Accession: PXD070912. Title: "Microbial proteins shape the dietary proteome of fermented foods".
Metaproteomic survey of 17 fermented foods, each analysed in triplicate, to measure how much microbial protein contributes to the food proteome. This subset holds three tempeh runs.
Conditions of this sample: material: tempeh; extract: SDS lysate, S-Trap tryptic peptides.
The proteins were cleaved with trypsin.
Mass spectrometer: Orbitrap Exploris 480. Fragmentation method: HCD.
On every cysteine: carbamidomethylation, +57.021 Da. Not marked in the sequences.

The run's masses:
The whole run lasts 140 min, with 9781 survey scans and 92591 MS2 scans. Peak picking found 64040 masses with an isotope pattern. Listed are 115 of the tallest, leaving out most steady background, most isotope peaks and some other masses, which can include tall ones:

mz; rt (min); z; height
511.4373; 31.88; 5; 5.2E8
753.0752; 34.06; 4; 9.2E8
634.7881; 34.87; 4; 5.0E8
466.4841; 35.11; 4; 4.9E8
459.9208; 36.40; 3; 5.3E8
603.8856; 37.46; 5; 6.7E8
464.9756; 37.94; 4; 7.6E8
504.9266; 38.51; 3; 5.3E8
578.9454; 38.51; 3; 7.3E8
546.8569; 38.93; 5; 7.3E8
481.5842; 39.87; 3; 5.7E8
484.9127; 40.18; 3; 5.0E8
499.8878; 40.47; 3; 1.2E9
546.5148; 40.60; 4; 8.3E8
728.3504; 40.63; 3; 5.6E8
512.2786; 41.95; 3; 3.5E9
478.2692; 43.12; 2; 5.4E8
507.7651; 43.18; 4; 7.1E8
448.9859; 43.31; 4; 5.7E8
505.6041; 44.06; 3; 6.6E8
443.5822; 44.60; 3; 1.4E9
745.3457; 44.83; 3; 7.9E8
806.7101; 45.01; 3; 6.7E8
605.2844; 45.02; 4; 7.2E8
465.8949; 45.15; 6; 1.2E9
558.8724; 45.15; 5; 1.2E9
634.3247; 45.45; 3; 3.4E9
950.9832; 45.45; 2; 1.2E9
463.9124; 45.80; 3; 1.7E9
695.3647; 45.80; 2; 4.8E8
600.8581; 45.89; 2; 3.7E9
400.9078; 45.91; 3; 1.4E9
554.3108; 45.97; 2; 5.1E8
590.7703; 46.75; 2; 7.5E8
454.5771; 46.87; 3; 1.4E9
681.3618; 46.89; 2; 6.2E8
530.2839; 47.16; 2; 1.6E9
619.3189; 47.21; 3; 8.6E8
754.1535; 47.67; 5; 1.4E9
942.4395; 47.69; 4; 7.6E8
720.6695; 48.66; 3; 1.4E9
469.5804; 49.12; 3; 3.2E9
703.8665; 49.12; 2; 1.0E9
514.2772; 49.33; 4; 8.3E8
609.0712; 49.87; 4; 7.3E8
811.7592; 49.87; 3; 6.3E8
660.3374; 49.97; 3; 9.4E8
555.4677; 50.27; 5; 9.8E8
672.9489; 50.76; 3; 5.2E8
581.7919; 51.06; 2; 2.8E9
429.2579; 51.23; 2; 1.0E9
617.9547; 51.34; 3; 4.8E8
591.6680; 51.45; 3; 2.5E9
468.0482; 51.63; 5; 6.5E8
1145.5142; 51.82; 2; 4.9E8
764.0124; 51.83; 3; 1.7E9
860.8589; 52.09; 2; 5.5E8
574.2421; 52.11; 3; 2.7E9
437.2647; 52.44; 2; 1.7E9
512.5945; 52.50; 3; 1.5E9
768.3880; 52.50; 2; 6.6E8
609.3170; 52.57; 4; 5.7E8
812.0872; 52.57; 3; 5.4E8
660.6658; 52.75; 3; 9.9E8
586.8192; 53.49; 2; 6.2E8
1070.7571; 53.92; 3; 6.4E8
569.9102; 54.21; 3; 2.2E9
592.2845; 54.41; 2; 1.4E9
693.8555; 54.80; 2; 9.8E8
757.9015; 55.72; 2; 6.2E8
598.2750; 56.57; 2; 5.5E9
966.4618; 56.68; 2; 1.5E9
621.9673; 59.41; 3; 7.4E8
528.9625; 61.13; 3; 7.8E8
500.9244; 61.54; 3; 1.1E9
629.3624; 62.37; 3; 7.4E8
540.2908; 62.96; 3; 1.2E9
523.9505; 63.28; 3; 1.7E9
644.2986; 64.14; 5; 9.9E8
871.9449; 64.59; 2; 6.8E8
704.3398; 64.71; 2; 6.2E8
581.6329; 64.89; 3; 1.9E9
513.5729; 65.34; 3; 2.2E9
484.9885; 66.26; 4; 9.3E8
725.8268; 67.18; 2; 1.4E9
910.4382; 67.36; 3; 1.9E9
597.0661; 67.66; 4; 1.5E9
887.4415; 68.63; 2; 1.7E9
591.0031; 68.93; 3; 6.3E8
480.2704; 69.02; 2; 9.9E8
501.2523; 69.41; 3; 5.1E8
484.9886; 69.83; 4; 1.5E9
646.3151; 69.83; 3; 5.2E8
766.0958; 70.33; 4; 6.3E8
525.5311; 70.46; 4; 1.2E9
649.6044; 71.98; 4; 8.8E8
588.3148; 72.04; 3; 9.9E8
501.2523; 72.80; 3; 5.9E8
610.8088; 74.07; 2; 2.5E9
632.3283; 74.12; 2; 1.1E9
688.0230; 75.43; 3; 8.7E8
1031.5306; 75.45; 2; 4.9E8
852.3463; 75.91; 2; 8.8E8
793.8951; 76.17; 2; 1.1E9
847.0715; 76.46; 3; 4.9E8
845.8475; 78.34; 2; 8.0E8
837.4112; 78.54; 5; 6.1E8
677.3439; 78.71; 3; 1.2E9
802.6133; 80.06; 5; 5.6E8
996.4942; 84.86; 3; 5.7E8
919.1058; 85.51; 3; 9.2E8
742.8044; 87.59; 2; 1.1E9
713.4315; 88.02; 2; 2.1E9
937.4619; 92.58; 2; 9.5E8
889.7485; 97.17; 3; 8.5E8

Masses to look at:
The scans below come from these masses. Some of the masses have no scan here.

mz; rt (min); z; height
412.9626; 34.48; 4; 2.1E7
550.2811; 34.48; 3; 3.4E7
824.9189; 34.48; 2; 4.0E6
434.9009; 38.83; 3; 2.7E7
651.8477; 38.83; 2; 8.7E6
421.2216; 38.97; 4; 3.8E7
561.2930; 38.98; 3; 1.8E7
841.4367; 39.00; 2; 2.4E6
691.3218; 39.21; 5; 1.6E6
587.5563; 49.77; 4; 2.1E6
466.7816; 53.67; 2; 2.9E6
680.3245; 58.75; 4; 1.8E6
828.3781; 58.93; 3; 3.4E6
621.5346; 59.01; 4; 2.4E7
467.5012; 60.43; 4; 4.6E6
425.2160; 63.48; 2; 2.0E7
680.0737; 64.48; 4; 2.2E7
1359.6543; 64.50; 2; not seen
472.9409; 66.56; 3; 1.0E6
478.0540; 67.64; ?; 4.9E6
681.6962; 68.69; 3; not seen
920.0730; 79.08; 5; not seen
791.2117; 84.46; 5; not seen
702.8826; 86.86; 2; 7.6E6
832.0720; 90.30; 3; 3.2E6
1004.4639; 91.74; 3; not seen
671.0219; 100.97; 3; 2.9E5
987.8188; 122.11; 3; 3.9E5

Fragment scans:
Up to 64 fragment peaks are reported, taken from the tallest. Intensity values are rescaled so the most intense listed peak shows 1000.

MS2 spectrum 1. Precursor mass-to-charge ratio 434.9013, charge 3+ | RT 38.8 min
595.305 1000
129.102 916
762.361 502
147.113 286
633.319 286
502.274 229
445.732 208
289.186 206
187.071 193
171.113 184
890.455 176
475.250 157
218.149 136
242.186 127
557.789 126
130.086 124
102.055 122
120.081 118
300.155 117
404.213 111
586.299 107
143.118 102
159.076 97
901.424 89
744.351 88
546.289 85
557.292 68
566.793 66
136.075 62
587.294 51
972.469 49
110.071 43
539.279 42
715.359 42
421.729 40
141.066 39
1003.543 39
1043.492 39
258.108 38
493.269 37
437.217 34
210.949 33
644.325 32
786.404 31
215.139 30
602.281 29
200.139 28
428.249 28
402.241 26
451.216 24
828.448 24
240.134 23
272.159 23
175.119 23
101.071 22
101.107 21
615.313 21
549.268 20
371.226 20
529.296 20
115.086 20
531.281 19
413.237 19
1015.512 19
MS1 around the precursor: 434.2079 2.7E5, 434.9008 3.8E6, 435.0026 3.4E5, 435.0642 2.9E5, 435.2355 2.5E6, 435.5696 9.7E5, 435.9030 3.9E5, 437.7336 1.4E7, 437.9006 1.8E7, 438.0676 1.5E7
Fragment annotation:
101.107 K immonium
102.055 E immonium
129.102 y1-H2O
130.086 y1-NH3
141.066 internal SA-H2O
143.118 a2
147.113 y1
159.076 internal SA
171.113 b2
187.071 internal GE
200.139 y2-H2O
218.149 y2
242.186 internal LK
258.108 internal AAD
272.159 a3
289.186 y3
300.155 b3
371.226 internal ELK
404.213 y4
413.237 b4
428.249 internal GELK
437.217 y9-NH3++
445.732 y9++
475.250 y5
493.269 y10-H2O++
502.274 y10++
546.289 y6
557.789 y11-H2O++
566.793 y11++
586.299 y12-H2O++
595.305 y12++
615.313 y7-H2O
633.319 y7
744.351 y8-H2O
762.361 y8
828.448 b8
890.455 y9
1003.543 y10
Putative peptide: LGELKESAADAAK
Reliability: near certain, 99%
Alternative assignments: none close

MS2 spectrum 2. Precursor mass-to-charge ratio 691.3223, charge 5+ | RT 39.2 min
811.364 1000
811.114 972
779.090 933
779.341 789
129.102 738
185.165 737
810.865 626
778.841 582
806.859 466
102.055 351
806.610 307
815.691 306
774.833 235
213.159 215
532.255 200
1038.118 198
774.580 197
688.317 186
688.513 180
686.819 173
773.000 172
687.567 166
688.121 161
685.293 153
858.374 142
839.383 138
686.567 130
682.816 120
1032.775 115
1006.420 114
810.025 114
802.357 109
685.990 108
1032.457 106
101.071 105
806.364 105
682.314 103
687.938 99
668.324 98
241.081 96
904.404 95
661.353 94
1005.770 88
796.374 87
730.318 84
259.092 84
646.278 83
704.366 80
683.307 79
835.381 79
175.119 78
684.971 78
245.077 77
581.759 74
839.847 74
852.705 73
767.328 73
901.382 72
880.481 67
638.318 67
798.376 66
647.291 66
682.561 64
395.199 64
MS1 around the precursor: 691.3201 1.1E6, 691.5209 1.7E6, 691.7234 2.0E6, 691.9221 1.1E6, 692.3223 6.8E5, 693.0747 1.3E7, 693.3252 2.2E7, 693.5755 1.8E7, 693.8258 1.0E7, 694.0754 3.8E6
Fragment annotation:
101.071 Q immonium
102.055 E immonium
129.102 y1-H2O
185.165 a2
213.159 b2
395.199 y6++
532.255 y4
581.759 y9++
646.278 y10++
730.318 y17+++
773.000 y18+++
815.691 y19+++
839.847 y13++
858.374 y20+++
880.481 b8
901.382 y21+++
904.404 y7
1005.770 y24+++
1038.118 y25+++
Putative peptide: VIKPPTDEQQQRPQEEEEEEEDEKPQCK
Reliability: near certain, 99%
Alternative assignments: none close

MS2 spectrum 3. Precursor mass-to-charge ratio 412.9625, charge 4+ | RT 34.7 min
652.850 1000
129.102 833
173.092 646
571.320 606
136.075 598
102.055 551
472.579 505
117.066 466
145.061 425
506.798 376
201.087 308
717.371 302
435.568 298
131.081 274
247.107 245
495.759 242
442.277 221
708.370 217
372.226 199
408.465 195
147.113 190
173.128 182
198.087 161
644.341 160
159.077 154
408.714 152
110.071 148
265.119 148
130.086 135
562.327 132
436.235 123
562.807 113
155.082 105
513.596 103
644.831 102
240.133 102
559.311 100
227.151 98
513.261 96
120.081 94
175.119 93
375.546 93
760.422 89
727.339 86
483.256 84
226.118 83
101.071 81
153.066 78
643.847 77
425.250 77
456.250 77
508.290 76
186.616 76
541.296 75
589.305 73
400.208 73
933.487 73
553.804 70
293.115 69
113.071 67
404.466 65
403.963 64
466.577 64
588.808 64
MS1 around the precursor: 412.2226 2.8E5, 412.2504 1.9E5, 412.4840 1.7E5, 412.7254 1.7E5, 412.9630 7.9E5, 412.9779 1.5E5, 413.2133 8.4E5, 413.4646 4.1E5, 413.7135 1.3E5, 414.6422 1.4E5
Fragment annotation:
101.071 Q immonium
102.055 E immonium
117.066 a2
129.102 y1-H2O
130.086 y1-NH3
131.081 internal SA-CO
136.075 Y immonium
145.061 b2
147.113 y1
159.077 internal SA
173.092 internal AE-CO
186.616 y3++
198.087 b3-H2O
201.087 internal AE
226.118 internal PQ
265.119 internal EY-CO
293.115 internal EY
372.226 y3
435.568 y10+++
442.277 y7++
506.798 y8++
562.807 y9-NH3++
571.320 y9++
643.847 y10-H2O++
644.341 y10-NH3++
652.850 y10++
708.370 y11-H2O++
717.371 y11++
Putative peptide: GSAEYEELRKNPQK
Reliability: near certain, 99%
Alternative assignments: none close

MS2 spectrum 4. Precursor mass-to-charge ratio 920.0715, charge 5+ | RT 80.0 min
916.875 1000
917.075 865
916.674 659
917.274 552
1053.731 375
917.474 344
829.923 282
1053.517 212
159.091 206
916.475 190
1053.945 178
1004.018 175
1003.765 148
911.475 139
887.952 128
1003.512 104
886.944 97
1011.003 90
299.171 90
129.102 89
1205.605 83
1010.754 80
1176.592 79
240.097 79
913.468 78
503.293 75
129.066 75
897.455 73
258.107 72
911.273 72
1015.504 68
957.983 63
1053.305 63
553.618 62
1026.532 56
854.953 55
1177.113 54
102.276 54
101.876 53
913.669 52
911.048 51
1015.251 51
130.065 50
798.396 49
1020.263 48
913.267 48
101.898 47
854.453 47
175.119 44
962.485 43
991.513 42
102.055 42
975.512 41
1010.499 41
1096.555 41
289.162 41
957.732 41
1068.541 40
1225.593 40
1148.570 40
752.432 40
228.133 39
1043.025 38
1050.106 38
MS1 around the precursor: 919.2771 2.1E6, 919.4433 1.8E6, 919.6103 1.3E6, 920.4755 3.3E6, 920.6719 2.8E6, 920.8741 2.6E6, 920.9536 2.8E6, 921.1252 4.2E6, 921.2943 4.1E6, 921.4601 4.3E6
Fragment annotation: no assignments
Putative peptide: unidentified

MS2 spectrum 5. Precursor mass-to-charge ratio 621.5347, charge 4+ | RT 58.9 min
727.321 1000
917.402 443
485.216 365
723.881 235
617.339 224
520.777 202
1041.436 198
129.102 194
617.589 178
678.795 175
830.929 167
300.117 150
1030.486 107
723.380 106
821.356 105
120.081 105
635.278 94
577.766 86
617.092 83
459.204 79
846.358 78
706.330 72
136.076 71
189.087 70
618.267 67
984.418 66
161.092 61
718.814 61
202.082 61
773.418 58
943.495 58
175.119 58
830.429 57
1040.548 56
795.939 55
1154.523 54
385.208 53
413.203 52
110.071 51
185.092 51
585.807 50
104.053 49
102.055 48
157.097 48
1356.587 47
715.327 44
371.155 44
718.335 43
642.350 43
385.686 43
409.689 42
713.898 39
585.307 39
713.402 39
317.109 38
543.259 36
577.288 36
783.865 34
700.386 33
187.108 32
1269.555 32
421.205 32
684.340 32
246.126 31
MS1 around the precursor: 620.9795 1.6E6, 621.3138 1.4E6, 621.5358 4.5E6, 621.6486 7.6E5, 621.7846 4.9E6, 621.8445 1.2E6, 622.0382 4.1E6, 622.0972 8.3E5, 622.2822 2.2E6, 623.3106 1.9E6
Fragment annotation:
102.055 E immonium
104.053 M immonium
136.076 Y immonium
157.097 internal PS-CO
161.092 a2
175.119 y1
185.092 internal PS
189.087 b2
300.117 internal PSD
413.203 internal IPSD
459.204 b9++
485.216 y12+++
577.288 y4
577.766 y9++
618.267 b6
635.278 y10++
678.795 y11++
706.330 y5
715.327 b7
718.814 y12-NH3++
727.321 y12++
783.865 y13++
821.356 y6
846.358 b8
917.402 b9
984.418 y7
1030.486 b10
1041.436 y8
1154.523 y9
1269.555 y10
1356.587 y11
Putative peptide: TSDAKDPMAIPSDLGYDENCKR
Reliability: near certain, 99%
Alternative assignments: none close

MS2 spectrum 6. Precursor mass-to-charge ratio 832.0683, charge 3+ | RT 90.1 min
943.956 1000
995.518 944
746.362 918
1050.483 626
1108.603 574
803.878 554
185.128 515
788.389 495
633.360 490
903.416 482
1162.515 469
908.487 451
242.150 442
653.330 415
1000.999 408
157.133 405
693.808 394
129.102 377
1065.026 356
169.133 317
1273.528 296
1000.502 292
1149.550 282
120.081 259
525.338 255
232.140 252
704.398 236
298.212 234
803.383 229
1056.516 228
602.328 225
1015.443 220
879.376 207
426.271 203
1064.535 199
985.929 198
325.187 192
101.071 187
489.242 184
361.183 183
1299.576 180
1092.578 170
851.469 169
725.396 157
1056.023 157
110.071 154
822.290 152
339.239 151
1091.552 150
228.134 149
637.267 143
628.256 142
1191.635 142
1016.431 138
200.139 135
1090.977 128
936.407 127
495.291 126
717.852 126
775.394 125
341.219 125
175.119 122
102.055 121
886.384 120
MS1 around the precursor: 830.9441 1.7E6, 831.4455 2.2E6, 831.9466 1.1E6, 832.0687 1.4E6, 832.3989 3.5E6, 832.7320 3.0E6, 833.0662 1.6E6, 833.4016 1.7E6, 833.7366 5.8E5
Fragment annotation:
101.071 Q immonium
102.055 E immonium
120.081 b2-H2O++
129.102 y1-H2O
341.219 internal NIL
628.256 b11-H2O++
633.360 y5
637.267 b11++
693.808 b12++
704.398 y6
851.469 y7
886.384 b7
908.487 y8
995.518 y9
1108.603 y10
1273.528 b11
Putative peptide: KQQEEENEGSNILSGFAPEFLK
Reliability: very likely, 90%
Alternative assignments: none close

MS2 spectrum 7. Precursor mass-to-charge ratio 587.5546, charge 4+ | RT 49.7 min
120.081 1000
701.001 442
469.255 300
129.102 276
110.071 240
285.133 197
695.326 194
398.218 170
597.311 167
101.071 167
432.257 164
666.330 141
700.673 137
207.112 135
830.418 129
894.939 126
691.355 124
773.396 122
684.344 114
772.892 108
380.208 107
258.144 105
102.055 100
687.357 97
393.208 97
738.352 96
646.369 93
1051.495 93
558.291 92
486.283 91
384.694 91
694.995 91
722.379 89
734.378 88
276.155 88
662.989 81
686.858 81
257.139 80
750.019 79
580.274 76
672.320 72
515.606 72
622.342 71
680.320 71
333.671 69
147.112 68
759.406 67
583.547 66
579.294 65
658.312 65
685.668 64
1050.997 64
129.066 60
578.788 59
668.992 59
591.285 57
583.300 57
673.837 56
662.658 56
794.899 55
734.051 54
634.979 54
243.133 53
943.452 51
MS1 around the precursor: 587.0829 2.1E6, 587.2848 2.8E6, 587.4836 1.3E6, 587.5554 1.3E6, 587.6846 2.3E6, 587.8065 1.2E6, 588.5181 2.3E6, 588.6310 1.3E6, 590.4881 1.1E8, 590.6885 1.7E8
Fragment annotation:
101.071 Q immonium
102.055 E immonium
120.081 F immonium
129.102 y1-H2O
147.112 y1
258.144 y2-H2O
276.155 y2
380.208 b7++
558.291 b10++
583.300 precursor-NH3++++
583.547 precursor-NH3++++ 13C
622.342 b11++
673.837 y11++
691.355 b18+++
734.051 y19+++
734.378 b19+++
738.352 y12++
759.406 b7
794.899 y13++
Putative peptide: FGNKLAQIENKLSERNNDEK
Reliability: very likely, 90%
Alternative assignments: none close

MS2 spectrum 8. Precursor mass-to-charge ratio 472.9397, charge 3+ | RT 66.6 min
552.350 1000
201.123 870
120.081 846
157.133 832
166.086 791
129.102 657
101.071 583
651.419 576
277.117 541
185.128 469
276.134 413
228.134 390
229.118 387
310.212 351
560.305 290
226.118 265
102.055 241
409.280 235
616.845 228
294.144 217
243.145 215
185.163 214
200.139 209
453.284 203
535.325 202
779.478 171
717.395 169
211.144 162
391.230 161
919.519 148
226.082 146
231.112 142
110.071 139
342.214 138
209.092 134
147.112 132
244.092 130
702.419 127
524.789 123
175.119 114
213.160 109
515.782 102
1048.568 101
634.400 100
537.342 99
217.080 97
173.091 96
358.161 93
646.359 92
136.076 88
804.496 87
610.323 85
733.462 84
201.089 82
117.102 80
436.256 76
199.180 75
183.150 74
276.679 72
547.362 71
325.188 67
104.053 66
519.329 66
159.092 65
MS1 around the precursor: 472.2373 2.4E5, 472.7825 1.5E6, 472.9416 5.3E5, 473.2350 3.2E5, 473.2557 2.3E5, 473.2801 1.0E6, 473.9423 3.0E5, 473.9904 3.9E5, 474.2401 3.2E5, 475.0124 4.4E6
Fragment annotation:
102.055 E immonium
120.081 F immonium
129.102 y1-H2O
147.112 y1
157.133 a2
185.128 b2
391.230 y3
515.782 y9-H2O++
519.329 y4
524.789 y9++
560.305 y10++
616.845 y11++
733.462 y6
804.496 y7
919.519 y8
1048.568 y9
Putative peptide: ALLAEDATLKPFK
Reliability: near certain, 99%
Alternative assignments: none close

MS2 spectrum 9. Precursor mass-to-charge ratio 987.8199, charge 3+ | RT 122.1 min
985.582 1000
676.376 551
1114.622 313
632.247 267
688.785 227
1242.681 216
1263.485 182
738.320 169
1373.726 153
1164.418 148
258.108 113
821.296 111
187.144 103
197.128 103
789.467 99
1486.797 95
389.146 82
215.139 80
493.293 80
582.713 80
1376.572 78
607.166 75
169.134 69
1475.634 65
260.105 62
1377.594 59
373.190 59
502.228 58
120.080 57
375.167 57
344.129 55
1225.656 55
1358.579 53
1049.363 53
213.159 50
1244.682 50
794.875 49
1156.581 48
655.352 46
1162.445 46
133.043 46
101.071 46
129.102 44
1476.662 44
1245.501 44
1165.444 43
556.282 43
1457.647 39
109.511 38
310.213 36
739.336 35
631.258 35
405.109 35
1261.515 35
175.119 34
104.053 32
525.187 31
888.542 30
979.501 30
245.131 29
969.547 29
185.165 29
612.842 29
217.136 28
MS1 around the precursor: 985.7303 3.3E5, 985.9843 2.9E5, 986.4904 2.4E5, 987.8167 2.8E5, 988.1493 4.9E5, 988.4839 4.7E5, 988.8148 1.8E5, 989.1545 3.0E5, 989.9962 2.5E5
Fragment annotation:
101.071 Q immonium
104.053 M immonium
120.080 F immonium
133.043 C(cam) immonium
175.119 y1
185.165 internal VL-CO
187.144 a2
197.128 b2-H2O
213.159 internal VL
215.139 b2
217.136 internal LM-CO
245.131 internal LM
258.108 internal QE
260.105 internal MQ
310.213 internal PVL
344.129 internal DPM
373.190 internal LMQ
375.167 b3
389.146 internal MQE
405.109 internal CED
493.293 y9++
502.228 internal LMQE
556.282 internal PMDVL
612.842 y11-H2O++
655.352 internal PMDVLV
676.376 y6
789.467 y7
821.296 b7
985.582 y9
1114.622 y10
1164.418 b10
1225.656 y11-NH3
1242.681 y11
1263.485 b11
1373.726 y12
1376.572 b12
1475.634 b13
1486.797 y13
Putative peptide: TICEDSDPMDVLVLMQEPVLPGSFLR
Reliability: near certain, 99%
Alternative assignments: none close

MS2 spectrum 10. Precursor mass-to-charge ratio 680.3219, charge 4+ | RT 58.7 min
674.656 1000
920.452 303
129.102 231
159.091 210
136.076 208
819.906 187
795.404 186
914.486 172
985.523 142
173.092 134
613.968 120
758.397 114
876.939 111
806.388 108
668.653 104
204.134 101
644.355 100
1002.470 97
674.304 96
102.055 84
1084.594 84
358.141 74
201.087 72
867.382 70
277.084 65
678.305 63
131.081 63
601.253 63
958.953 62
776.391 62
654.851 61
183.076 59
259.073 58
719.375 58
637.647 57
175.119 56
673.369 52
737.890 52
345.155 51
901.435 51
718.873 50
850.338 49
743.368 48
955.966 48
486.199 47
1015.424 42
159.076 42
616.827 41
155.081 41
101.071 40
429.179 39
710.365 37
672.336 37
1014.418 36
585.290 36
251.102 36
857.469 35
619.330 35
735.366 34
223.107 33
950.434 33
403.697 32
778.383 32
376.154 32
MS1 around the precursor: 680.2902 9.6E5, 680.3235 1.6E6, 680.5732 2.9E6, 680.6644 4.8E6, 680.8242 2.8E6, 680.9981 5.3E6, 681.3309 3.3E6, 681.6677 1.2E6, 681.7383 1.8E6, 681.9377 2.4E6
Fragment annotation:
101.071 Q immonium
102.055 E immonium
131.081 a2
136.076 Y immonium
159.076 b2
159.091 W immonium
175.119 y1
345.155 b3
619.330 y10++
654.851 y11++
668.653 y17+++
710.365 y12-NH3++
718.873 y12++
719.375 y12++ 13C
776.391 y13++
819.906 y14++
901.435 y15++
950.434 y16-NH3++
958.953 y16++
1002.470 y17++
Putative peptide: SAWEQISN(deam)YSDQATQGVKEKYER
Reliability: near certain, 98%
Alternative assignments: none close

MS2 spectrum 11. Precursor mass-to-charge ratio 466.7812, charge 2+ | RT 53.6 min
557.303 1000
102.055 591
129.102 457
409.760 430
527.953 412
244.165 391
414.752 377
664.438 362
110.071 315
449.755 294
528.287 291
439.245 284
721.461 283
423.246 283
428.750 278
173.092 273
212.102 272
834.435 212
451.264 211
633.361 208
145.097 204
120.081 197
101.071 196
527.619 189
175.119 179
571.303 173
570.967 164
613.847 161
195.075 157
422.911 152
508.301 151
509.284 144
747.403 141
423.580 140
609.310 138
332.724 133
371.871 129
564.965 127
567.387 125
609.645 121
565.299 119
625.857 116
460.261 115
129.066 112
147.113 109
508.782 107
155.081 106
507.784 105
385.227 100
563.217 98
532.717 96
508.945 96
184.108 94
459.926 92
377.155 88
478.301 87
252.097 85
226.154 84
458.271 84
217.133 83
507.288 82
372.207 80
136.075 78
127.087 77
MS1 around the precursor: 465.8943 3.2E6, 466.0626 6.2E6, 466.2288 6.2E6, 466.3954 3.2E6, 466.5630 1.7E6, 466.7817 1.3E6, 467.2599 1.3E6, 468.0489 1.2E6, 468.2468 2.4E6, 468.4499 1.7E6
Fragment annotation:
129.102 y1-H2O
147.113 y1
184.108 a2
195.075 b2-NH3
212.102 b2
226.154 y2-H2O
244.165 y2
252.097 b3-NH3
332.724 y6++
409.760 y8++
458.271 precursor-NH3++
567.387 y5
664.438 y6
721.461 y7
Putative peptide: NPGPPILPK
Reliability: near certain, 99%
Alternative assignments: none close

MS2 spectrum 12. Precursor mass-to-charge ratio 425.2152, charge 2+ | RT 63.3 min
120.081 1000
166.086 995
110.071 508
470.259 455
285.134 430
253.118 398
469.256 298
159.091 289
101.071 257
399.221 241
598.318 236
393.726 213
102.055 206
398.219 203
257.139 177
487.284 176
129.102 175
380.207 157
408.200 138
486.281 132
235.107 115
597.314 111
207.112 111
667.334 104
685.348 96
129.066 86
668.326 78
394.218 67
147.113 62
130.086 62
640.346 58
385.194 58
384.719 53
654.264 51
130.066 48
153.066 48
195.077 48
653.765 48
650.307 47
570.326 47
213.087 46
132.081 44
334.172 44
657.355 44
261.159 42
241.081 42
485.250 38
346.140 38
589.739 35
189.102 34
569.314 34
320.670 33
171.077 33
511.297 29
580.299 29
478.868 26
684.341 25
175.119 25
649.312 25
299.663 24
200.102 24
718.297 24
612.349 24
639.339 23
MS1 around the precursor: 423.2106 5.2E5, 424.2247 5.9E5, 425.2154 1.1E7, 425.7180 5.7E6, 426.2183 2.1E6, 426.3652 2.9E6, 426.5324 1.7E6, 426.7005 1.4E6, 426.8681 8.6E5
Fragment annotation:
101.071 Q immonium
110.071 H immonium
120.081 F immonium
166.086 y1
200.102 internal AQ
235.107 y2-H2O
253.118 y2
257.139 a2
261.159 internal FL
285.134 b2
380.207 b3-H2O
398.219 b3
469.256 b4
569.314 a5
597.314 b5
684.341 b6
Putative peptide: HFLAQSF
Reliability: very likely, 95%
Alternative assignments: none close

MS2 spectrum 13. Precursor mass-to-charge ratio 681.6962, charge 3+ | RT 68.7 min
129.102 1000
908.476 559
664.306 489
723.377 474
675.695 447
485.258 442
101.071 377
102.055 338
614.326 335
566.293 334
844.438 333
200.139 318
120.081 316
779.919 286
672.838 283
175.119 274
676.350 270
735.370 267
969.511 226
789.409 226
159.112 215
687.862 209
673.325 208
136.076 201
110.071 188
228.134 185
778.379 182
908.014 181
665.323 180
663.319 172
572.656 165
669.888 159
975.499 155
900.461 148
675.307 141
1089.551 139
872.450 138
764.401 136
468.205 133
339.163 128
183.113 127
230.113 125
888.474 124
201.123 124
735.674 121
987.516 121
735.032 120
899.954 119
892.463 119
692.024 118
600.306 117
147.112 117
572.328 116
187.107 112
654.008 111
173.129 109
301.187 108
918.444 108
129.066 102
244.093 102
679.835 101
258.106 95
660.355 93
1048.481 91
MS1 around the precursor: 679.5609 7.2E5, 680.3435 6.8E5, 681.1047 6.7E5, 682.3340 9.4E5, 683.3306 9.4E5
Fragment annotation: no assignments
Putative peptide: no peptide assigned

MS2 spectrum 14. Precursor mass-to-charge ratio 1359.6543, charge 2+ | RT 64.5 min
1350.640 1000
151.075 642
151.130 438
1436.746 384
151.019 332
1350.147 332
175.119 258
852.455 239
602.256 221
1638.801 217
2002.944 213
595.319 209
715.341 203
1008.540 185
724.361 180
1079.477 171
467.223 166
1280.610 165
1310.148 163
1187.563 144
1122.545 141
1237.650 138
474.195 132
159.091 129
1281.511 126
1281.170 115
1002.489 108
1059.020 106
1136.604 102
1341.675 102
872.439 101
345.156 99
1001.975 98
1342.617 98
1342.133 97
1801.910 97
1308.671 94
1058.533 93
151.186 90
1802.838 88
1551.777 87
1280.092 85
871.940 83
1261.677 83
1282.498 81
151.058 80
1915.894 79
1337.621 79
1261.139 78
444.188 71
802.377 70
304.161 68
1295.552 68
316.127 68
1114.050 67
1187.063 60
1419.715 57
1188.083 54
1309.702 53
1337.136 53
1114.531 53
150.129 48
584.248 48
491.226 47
Fragment annotation:
159.091 W immonium
175.119 y1
304.161 y2
316.127 internal WE
345.156 b3
444.188 internal WEQ
467.223 y3
474.195 b4
584.248 b5-H2O
595.319 y4
602.256 b5
715.341 b6
724.361 y5
802.377 b7
852.455 y6
1001.975 y17++
1008.540 y8
1079.477 b9
1122.545 y19++
1136.604 y9
1187.063 y20++
1187.563 y20++ 13C
1237.650 y10
1280.092 y21++
1350.147 precursor-H2O++
1350.640 precursor-NH3++
1419.715 y12-NH3
1436.746 y12
1551.777 y13
1638.801 y14
1915.894 y16
2002.944 y17
Putative peptide: SAWEQISNYSDQATQGVKEKYER picked at isotope +1
Reliability: very likely, 90%
Alternative assignments: none close

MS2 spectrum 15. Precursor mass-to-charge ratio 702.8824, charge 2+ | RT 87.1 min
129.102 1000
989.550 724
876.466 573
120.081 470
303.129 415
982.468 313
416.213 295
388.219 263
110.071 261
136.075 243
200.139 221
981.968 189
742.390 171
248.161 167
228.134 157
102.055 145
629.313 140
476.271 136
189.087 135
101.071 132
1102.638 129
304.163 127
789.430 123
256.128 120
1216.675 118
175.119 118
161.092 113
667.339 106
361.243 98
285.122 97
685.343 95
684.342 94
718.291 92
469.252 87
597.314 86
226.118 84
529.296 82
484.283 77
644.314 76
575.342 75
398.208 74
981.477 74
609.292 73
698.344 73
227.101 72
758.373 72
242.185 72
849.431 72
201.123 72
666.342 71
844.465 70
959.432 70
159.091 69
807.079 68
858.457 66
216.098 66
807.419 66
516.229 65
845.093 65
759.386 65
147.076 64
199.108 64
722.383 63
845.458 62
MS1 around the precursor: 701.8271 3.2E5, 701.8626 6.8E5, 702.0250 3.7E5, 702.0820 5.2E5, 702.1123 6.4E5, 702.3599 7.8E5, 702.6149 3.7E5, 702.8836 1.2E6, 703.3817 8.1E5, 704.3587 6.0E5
Fragment annotation:
102.055 y1-H2O
161.092 a2
189.087 b2
248.161 y2
285.122 b3-H2O
303.129 b3
361.243 y3
388.219 a4
416.213 b4
476.271 y4
529.296 b5
575.342 y5
789.430 y7
858.457 y8-H2O
876.466 y8
989.550 y9
1102.638 y10
1216.675 y11
Putative peptide: TSNILSDVVDLKT
Reliability: near certain, 99%
Alternative assignments: none close

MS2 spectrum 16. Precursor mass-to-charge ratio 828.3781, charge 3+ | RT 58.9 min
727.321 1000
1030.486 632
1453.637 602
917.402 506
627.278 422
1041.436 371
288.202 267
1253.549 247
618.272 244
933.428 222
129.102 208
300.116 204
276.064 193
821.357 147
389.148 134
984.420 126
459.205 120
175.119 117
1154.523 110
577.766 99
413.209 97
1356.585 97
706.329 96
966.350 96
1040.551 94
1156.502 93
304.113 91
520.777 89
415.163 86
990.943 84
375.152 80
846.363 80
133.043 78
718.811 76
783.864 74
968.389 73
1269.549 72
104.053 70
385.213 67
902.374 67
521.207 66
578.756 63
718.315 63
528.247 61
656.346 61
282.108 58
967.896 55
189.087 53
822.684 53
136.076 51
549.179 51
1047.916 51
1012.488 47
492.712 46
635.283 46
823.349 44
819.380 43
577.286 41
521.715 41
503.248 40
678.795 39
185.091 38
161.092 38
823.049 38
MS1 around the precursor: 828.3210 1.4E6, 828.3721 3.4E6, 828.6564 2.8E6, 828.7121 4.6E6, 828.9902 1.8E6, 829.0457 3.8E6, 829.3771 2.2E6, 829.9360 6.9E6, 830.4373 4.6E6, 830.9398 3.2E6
Same neutral mass as scan 5, at another charge and at about the same time. Recurring here: scan 5's y9, y9++, y10, y10++, y11, y11++, y12++ and y13++.
Fragment annotation:
104.053 M immonium
133.043 C(cam) immonium
136.076 Y immonium
161.092 a2
175.119 y1
185.091 internal PS
189.087 b2
304.113 b3
375.152 b4
415.163 internal DPMA
459.205 b9++
492.712 y7++
503.248 b5
577.286 y4
577.766 y9++
618.272 b6
635.283 y10++
678.795 y11++
706.329 y5
718.315 y12-H2O++
718.811 y12-NH3++
727.321 y12++
783.864 y13++
819.380 y14++
821.357 y6
846.363 b8
917.402 b9
933.428 y16++
984.420 y7
990.943 y17++
1030.486 b10
1041.436 y8
1154.523 y9
1269.549 y10
1356.585 y11
1453.637 y12
Putative peptide: TSDAKDPMAIPSDLGYDENCKR
Reliability: near certain, 99%
Alternative assignments: none close

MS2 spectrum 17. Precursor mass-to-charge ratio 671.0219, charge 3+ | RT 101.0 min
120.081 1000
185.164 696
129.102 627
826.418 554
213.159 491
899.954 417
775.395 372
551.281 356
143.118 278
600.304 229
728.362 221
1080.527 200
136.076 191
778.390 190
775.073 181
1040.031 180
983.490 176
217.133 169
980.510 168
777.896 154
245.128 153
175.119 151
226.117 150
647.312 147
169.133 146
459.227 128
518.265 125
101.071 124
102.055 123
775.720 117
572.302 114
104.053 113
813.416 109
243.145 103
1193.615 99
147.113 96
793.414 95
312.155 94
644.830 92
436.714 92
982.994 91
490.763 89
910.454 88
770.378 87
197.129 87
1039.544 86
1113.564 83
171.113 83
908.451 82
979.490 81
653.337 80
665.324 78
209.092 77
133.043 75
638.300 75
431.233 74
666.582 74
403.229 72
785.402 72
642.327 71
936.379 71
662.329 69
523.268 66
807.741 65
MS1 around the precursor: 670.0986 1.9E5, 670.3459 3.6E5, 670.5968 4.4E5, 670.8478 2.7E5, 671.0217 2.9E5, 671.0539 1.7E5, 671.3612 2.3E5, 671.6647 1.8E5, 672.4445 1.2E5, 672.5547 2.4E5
Fragment annotation: no assignments
Putative peptide: unassigned

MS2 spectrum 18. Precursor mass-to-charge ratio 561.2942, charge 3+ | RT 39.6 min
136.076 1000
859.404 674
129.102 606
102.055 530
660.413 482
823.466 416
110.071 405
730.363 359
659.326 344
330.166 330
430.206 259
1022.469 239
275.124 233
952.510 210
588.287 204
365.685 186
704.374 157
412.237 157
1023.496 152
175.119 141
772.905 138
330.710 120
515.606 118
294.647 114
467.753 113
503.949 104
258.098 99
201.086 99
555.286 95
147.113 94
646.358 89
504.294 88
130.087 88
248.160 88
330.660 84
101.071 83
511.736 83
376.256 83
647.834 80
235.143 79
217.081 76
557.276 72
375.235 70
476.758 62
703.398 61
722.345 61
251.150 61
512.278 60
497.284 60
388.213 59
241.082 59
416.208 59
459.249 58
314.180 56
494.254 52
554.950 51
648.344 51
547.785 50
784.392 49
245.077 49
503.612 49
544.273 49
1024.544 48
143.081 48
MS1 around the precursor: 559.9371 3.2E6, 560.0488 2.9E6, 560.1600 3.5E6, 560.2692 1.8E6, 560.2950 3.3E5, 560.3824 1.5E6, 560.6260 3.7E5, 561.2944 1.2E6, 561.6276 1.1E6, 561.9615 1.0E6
Fragment annotation:
101.071 Q immonium
102.055 E immonium
110.071 H immonium
129.102 y1-H2O
130.087 y1-NH3
136.076 Y immonium
143.081 internal AA
147.113 y1
201.086 internal AE
248.160 y2
251.150 internal HL
275.124 b2
294.647 b5++
314.180 internal GQK
330.166 b6++
365.685 b7++
376.256 y3
388.213 b3
412.237 y7++
430.206 b8++
459.249 b4
467.753 y8-H2O++
476.758 y8++
511.736 b9++
512.278 y9++
515.606 y14+++
555.286 precursor-H2O+++
588.287 b5
647.834 y12++
659.326 b6
704.374 y13++
730.363 b7
772.905 y14++
823.466 y7
859.404 b8
952.510 y8
1022.469 b9
Putative peptide: HHLAEAAEYVGQKTK
Reliability: near certain, 99%
Alternative assignments: none close

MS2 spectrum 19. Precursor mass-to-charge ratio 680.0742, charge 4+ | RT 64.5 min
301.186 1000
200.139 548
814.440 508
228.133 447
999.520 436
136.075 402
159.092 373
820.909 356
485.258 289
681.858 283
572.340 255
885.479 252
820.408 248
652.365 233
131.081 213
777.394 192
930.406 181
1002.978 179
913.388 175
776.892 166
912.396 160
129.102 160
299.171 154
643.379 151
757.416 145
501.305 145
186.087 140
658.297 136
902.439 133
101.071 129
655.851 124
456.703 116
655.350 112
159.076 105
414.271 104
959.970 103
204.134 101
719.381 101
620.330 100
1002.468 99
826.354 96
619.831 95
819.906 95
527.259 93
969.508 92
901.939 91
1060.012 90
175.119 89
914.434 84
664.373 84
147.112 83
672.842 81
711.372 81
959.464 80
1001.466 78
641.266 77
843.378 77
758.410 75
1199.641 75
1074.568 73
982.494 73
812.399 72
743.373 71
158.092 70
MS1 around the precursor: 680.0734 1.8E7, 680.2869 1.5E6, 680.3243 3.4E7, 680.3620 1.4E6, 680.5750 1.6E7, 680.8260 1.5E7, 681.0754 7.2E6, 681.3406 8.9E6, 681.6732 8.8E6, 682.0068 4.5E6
Compared with scan 10, this peptide measures about 0.99 Da lighter. Recurring here: that scan's b2, y1 and y14++.
Fragment annotation:
101.071 Q immonium
131.081 a2
136.075 Y immonium
158.092 y1-NH3
159.076 b2
159.092 W immonium
175.119 y1
819.906 y14++
Putative peptide: SAWEQISNYSDQATQGVKEKYER
Reliability: toss-up, 60%
Alternative assignments: none close

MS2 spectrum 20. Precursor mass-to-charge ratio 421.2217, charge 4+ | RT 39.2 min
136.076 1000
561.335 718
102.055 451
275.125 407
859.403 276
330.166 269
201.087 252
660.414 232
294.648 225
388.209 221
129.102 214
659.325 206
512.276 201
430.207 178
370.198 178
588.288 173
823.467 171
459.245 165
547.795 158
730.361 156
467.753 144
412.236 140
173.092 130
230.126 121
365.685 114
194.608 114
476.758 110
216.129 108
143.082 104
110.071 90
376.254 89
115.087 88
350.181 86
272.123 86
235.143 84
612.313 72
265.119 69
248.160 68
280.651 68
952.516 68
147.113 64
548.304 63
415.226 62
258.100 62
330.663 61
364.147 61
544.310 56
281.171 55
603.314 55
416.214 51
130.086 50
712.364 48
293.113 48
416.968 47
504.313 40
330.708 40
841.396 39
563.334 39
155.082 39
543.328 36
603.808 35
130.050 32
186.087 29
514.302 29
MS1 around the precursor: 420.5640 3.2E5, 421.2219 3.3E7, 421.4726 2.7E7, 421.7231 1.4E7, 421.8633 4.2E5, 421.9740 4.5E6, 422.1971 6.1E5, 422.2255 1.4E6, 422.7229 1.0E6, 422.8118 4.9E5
Same neutral mass as scan 18, in a different charge state and at about the same time. Recurring here: that scan's y1, y2, y3, y7, y7++, y8, y8++ and y9++.
Fragment annotation:
102.055 E immonium
110.071 H immonium
115.087 internal AA-CO
129.102 y1-H2O
130.086 y1-NH3
136.076 Y immonium
143.082 internal AA
147.113 y1
173.092 internal AE-CO
186.087 internal GQ
194.608 b3++
201.087 internal AE
230.126 b4++
248.160 y2
265.119 internal EY-CO
272.123 internal AEA
275.125 b2
281.171 y5++
293.113 internal EY
294.648 b5++
330.166 b6++
330.708 y6++
364.147 internal AEY
365.685 b7++
370.198 b3-H2O
376.254 y3
388.209 b3
412.236 y7++
416.968 precursor-NH3++++
430.207 b8++
459.245 b4
467.753 y8-H2O++
476.758 y8++
504.313 y4
512.276 y9++
543.328 y5-H2O
544.310 y5-NH3
547.795 y10++
561.335 y5
588.288 b5
603.314 y11-H2O++
603.808 y11-NH3++
612.313 y11++
659.325 b6
730.361 b7
823.467 y7
841.396 b8-H2O
859.403 b8
952.516 y8
Putative peptide: HHLAEAAEYVGQKTK
Reliability: near certain, 99%
Alternative assignments: none close

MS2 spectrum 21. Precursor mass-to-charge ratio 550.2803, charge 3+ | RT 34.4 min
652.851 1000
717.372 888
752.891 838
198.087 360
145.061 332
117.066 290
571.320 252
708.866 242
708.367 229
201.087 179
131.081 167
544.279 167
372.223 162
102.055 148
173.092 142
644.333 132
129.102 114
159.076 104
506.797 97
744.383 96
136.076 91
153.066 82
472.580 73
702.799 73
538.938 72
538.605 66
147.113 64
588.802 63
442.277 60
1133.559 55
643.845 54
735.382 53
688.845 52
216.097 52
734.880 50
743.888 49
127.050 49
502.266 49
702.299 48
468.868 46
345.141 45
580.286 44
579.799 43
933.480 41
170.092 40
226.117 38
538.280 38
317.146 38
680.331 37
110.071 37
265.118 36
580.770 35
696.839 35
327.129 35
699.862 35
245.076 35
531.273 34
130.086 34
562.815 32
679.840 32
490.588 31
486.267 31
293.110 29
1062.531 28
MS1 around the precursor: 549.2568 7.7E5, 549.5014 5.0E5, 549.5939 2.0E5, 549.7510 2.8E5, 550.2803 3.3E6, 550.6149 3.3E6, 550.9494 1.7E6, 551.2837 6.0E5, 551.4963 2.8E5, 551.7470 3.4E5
The same neutral mass as scan 3, in a different charge state and at about the same time. The peaks in common include scan 3's b2, y1, y3, y7++, y8++, y9++, y10++ and y11++.
Fragment annotation:
102.055 E immonium
117.066 a2
127.050 b2-H2O
129.102 y1-H2O
130.086 y1-NH3
131.081 internal SA-CO
136.076 Y immonium
145.061 b2
147.113 y1
159.076 internal SA
173.092 internal AE-CO
198.087 b3-H2O
201.087 internal AE
216.097 b3
226.117 internal PQ
317.146 a4
327.129 b4-H2O
345.141 b4
372.223 y3
442.277 y7++
486.267 y4
502.266 y12+++
506.797 y8++
531.273 y13+++
544.279 precursor-H2O+++
571.320 y9++
643.845 y10-H2O++
644.333 y10-NH3++
652.851 y10++
708.367 y11-H2O++
708.866 y11-H2O++ 13C
717.372 y11++
743.888 y12-H2O++
744.383 y12-NH3++
752.891 y12++
Putative peptide: GSAEYEELRKNPQK
Reliability: near certain, 99%
Alternative assignments: none close

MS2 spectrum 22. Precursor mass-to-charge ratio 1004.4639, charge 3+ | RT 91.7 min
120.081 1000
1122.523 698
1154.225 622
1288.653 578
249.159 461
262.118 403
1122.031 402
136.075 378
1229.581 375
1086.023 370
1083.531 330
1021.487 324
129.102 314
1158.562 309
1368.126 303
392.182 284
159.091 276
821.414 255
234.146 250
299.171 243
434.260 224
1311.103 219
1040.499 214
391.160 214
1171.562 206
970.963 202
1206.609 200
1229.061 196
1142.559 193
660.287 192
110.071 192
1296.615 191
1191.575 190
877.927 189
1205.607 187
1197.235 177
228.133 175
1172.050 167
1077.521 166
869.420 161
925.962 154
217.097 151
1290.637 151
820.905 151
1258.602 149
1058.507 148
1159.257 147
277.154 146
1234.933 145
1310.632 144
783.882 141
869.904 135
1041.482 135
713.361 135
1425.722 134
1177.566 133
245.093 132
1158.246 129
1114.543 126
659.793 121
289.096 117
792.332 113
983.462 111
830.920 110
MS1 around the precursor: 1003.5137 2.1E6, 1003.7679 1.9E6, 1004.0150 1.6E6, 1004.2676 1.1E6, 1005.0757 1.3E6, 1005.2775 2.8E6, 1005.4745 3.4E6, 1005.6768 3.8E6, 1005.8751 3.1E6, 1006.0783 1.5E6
Fragment annotation:
110.071 H immonium
120.081 F immonium
136.075 Y immonium
228.133 internal LGG
249.159 a2
277.154 b2
391.160 internal ENF
392.182 b3
783.882 y15++
869.420 y17++
925.962 y18++
983.462 y19++
1040.499 y20++
1122.031 y21++
1122.523 y21++ 13C
1171.562 y22++
1229.061 y23++
1368.126 y25++
Putative peptide: IYDYDVYNDLGNPDHGENFARPILGGS
Reliability: very likely, 90%
Alternative assignments: none close

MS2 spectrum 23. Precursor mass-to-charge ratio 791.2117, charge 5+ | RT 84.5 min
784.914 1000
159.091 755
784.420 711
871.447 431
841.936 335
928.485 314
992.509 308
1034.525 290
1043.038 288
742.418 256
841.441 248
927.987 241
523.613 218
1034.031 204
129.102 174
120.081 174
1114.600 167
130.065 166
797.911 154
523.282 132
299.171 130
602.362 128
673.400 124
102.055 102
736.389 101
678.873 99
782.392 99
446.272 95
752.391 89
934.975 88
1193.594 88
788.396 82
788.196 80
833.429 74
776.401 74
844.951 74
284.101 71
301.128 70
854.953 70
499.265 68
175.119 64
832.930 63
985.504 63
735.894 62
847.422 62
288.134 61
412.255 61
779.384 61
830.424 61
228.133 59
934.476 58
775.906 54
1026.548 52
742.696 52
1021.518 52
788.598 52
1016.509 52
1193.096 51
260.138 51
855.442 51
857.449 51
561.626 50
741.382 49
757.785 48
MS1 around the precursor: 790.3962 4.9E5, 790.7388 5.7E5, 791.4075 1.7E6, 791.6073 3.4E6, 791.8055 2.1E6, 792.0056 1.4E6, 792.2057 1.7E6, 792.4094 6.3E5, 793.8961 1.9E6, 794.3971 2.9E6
Fragment annotation: no assignments
Putative peptide: unidentified

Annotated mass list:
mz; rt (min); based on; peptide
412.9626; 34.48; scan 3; GSAEYEELRKNPQK
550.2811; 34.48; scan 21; GSAEYEELRKNPQK
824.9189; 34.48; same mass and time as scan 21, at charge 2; GSAEYEELRKNPQK
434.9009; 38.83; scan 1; LGELKESAADAAK
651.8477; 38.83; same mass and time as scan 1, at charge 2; LGELKESAADAAK
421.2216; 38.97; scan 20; HHLAEAAEYVGQKTK
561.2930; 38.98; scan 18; HHLAEAAEYVGQKTK
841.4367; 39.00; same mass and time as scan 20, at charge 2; HHLAEAAEYVGQKTK
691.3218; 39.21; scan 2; VIKPPTDEQQQRPQEEEEEEEDEKPQCK
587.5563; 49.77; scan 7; FGNKLAQIENKLSERNNDEK
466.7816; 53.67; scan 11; NPGPPILPK
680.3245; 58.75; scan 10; SAWEQISN(deam)YSDQATQGVKEKYER
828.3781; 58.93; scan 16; TSDAKDPMAIPSDLGYDENCKR
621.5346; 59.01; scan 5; TSDAKDPMAIPSDLGYDENCKR
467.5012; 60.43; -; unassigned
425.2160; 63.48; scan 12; HFLAQSF
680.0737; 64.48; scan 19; SAWEQISNYSDQATQGVKEKYER (uncertain)
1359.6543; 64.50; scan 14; SAWEQISNYSDQATQGVKEKYER picked at isotope +1
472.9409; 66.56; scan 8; ALLAEDATLKPFK
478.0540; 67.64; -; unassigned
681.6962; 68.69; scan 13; unassigned
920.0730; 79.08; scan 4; unassigned
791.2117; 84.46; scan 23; unassigned
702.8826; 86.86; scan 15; TSNILSDVVDLKT
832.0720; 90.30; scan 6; KQQEEENEGSNILSGFAPEFLK
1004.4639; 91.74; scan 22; IYDYDVYNDLGNPDHGENFARPILGGS
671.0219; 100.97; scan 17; unassigned
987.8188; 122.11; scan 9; TICEDSDPMDVLVLMQEPVLPGSFLR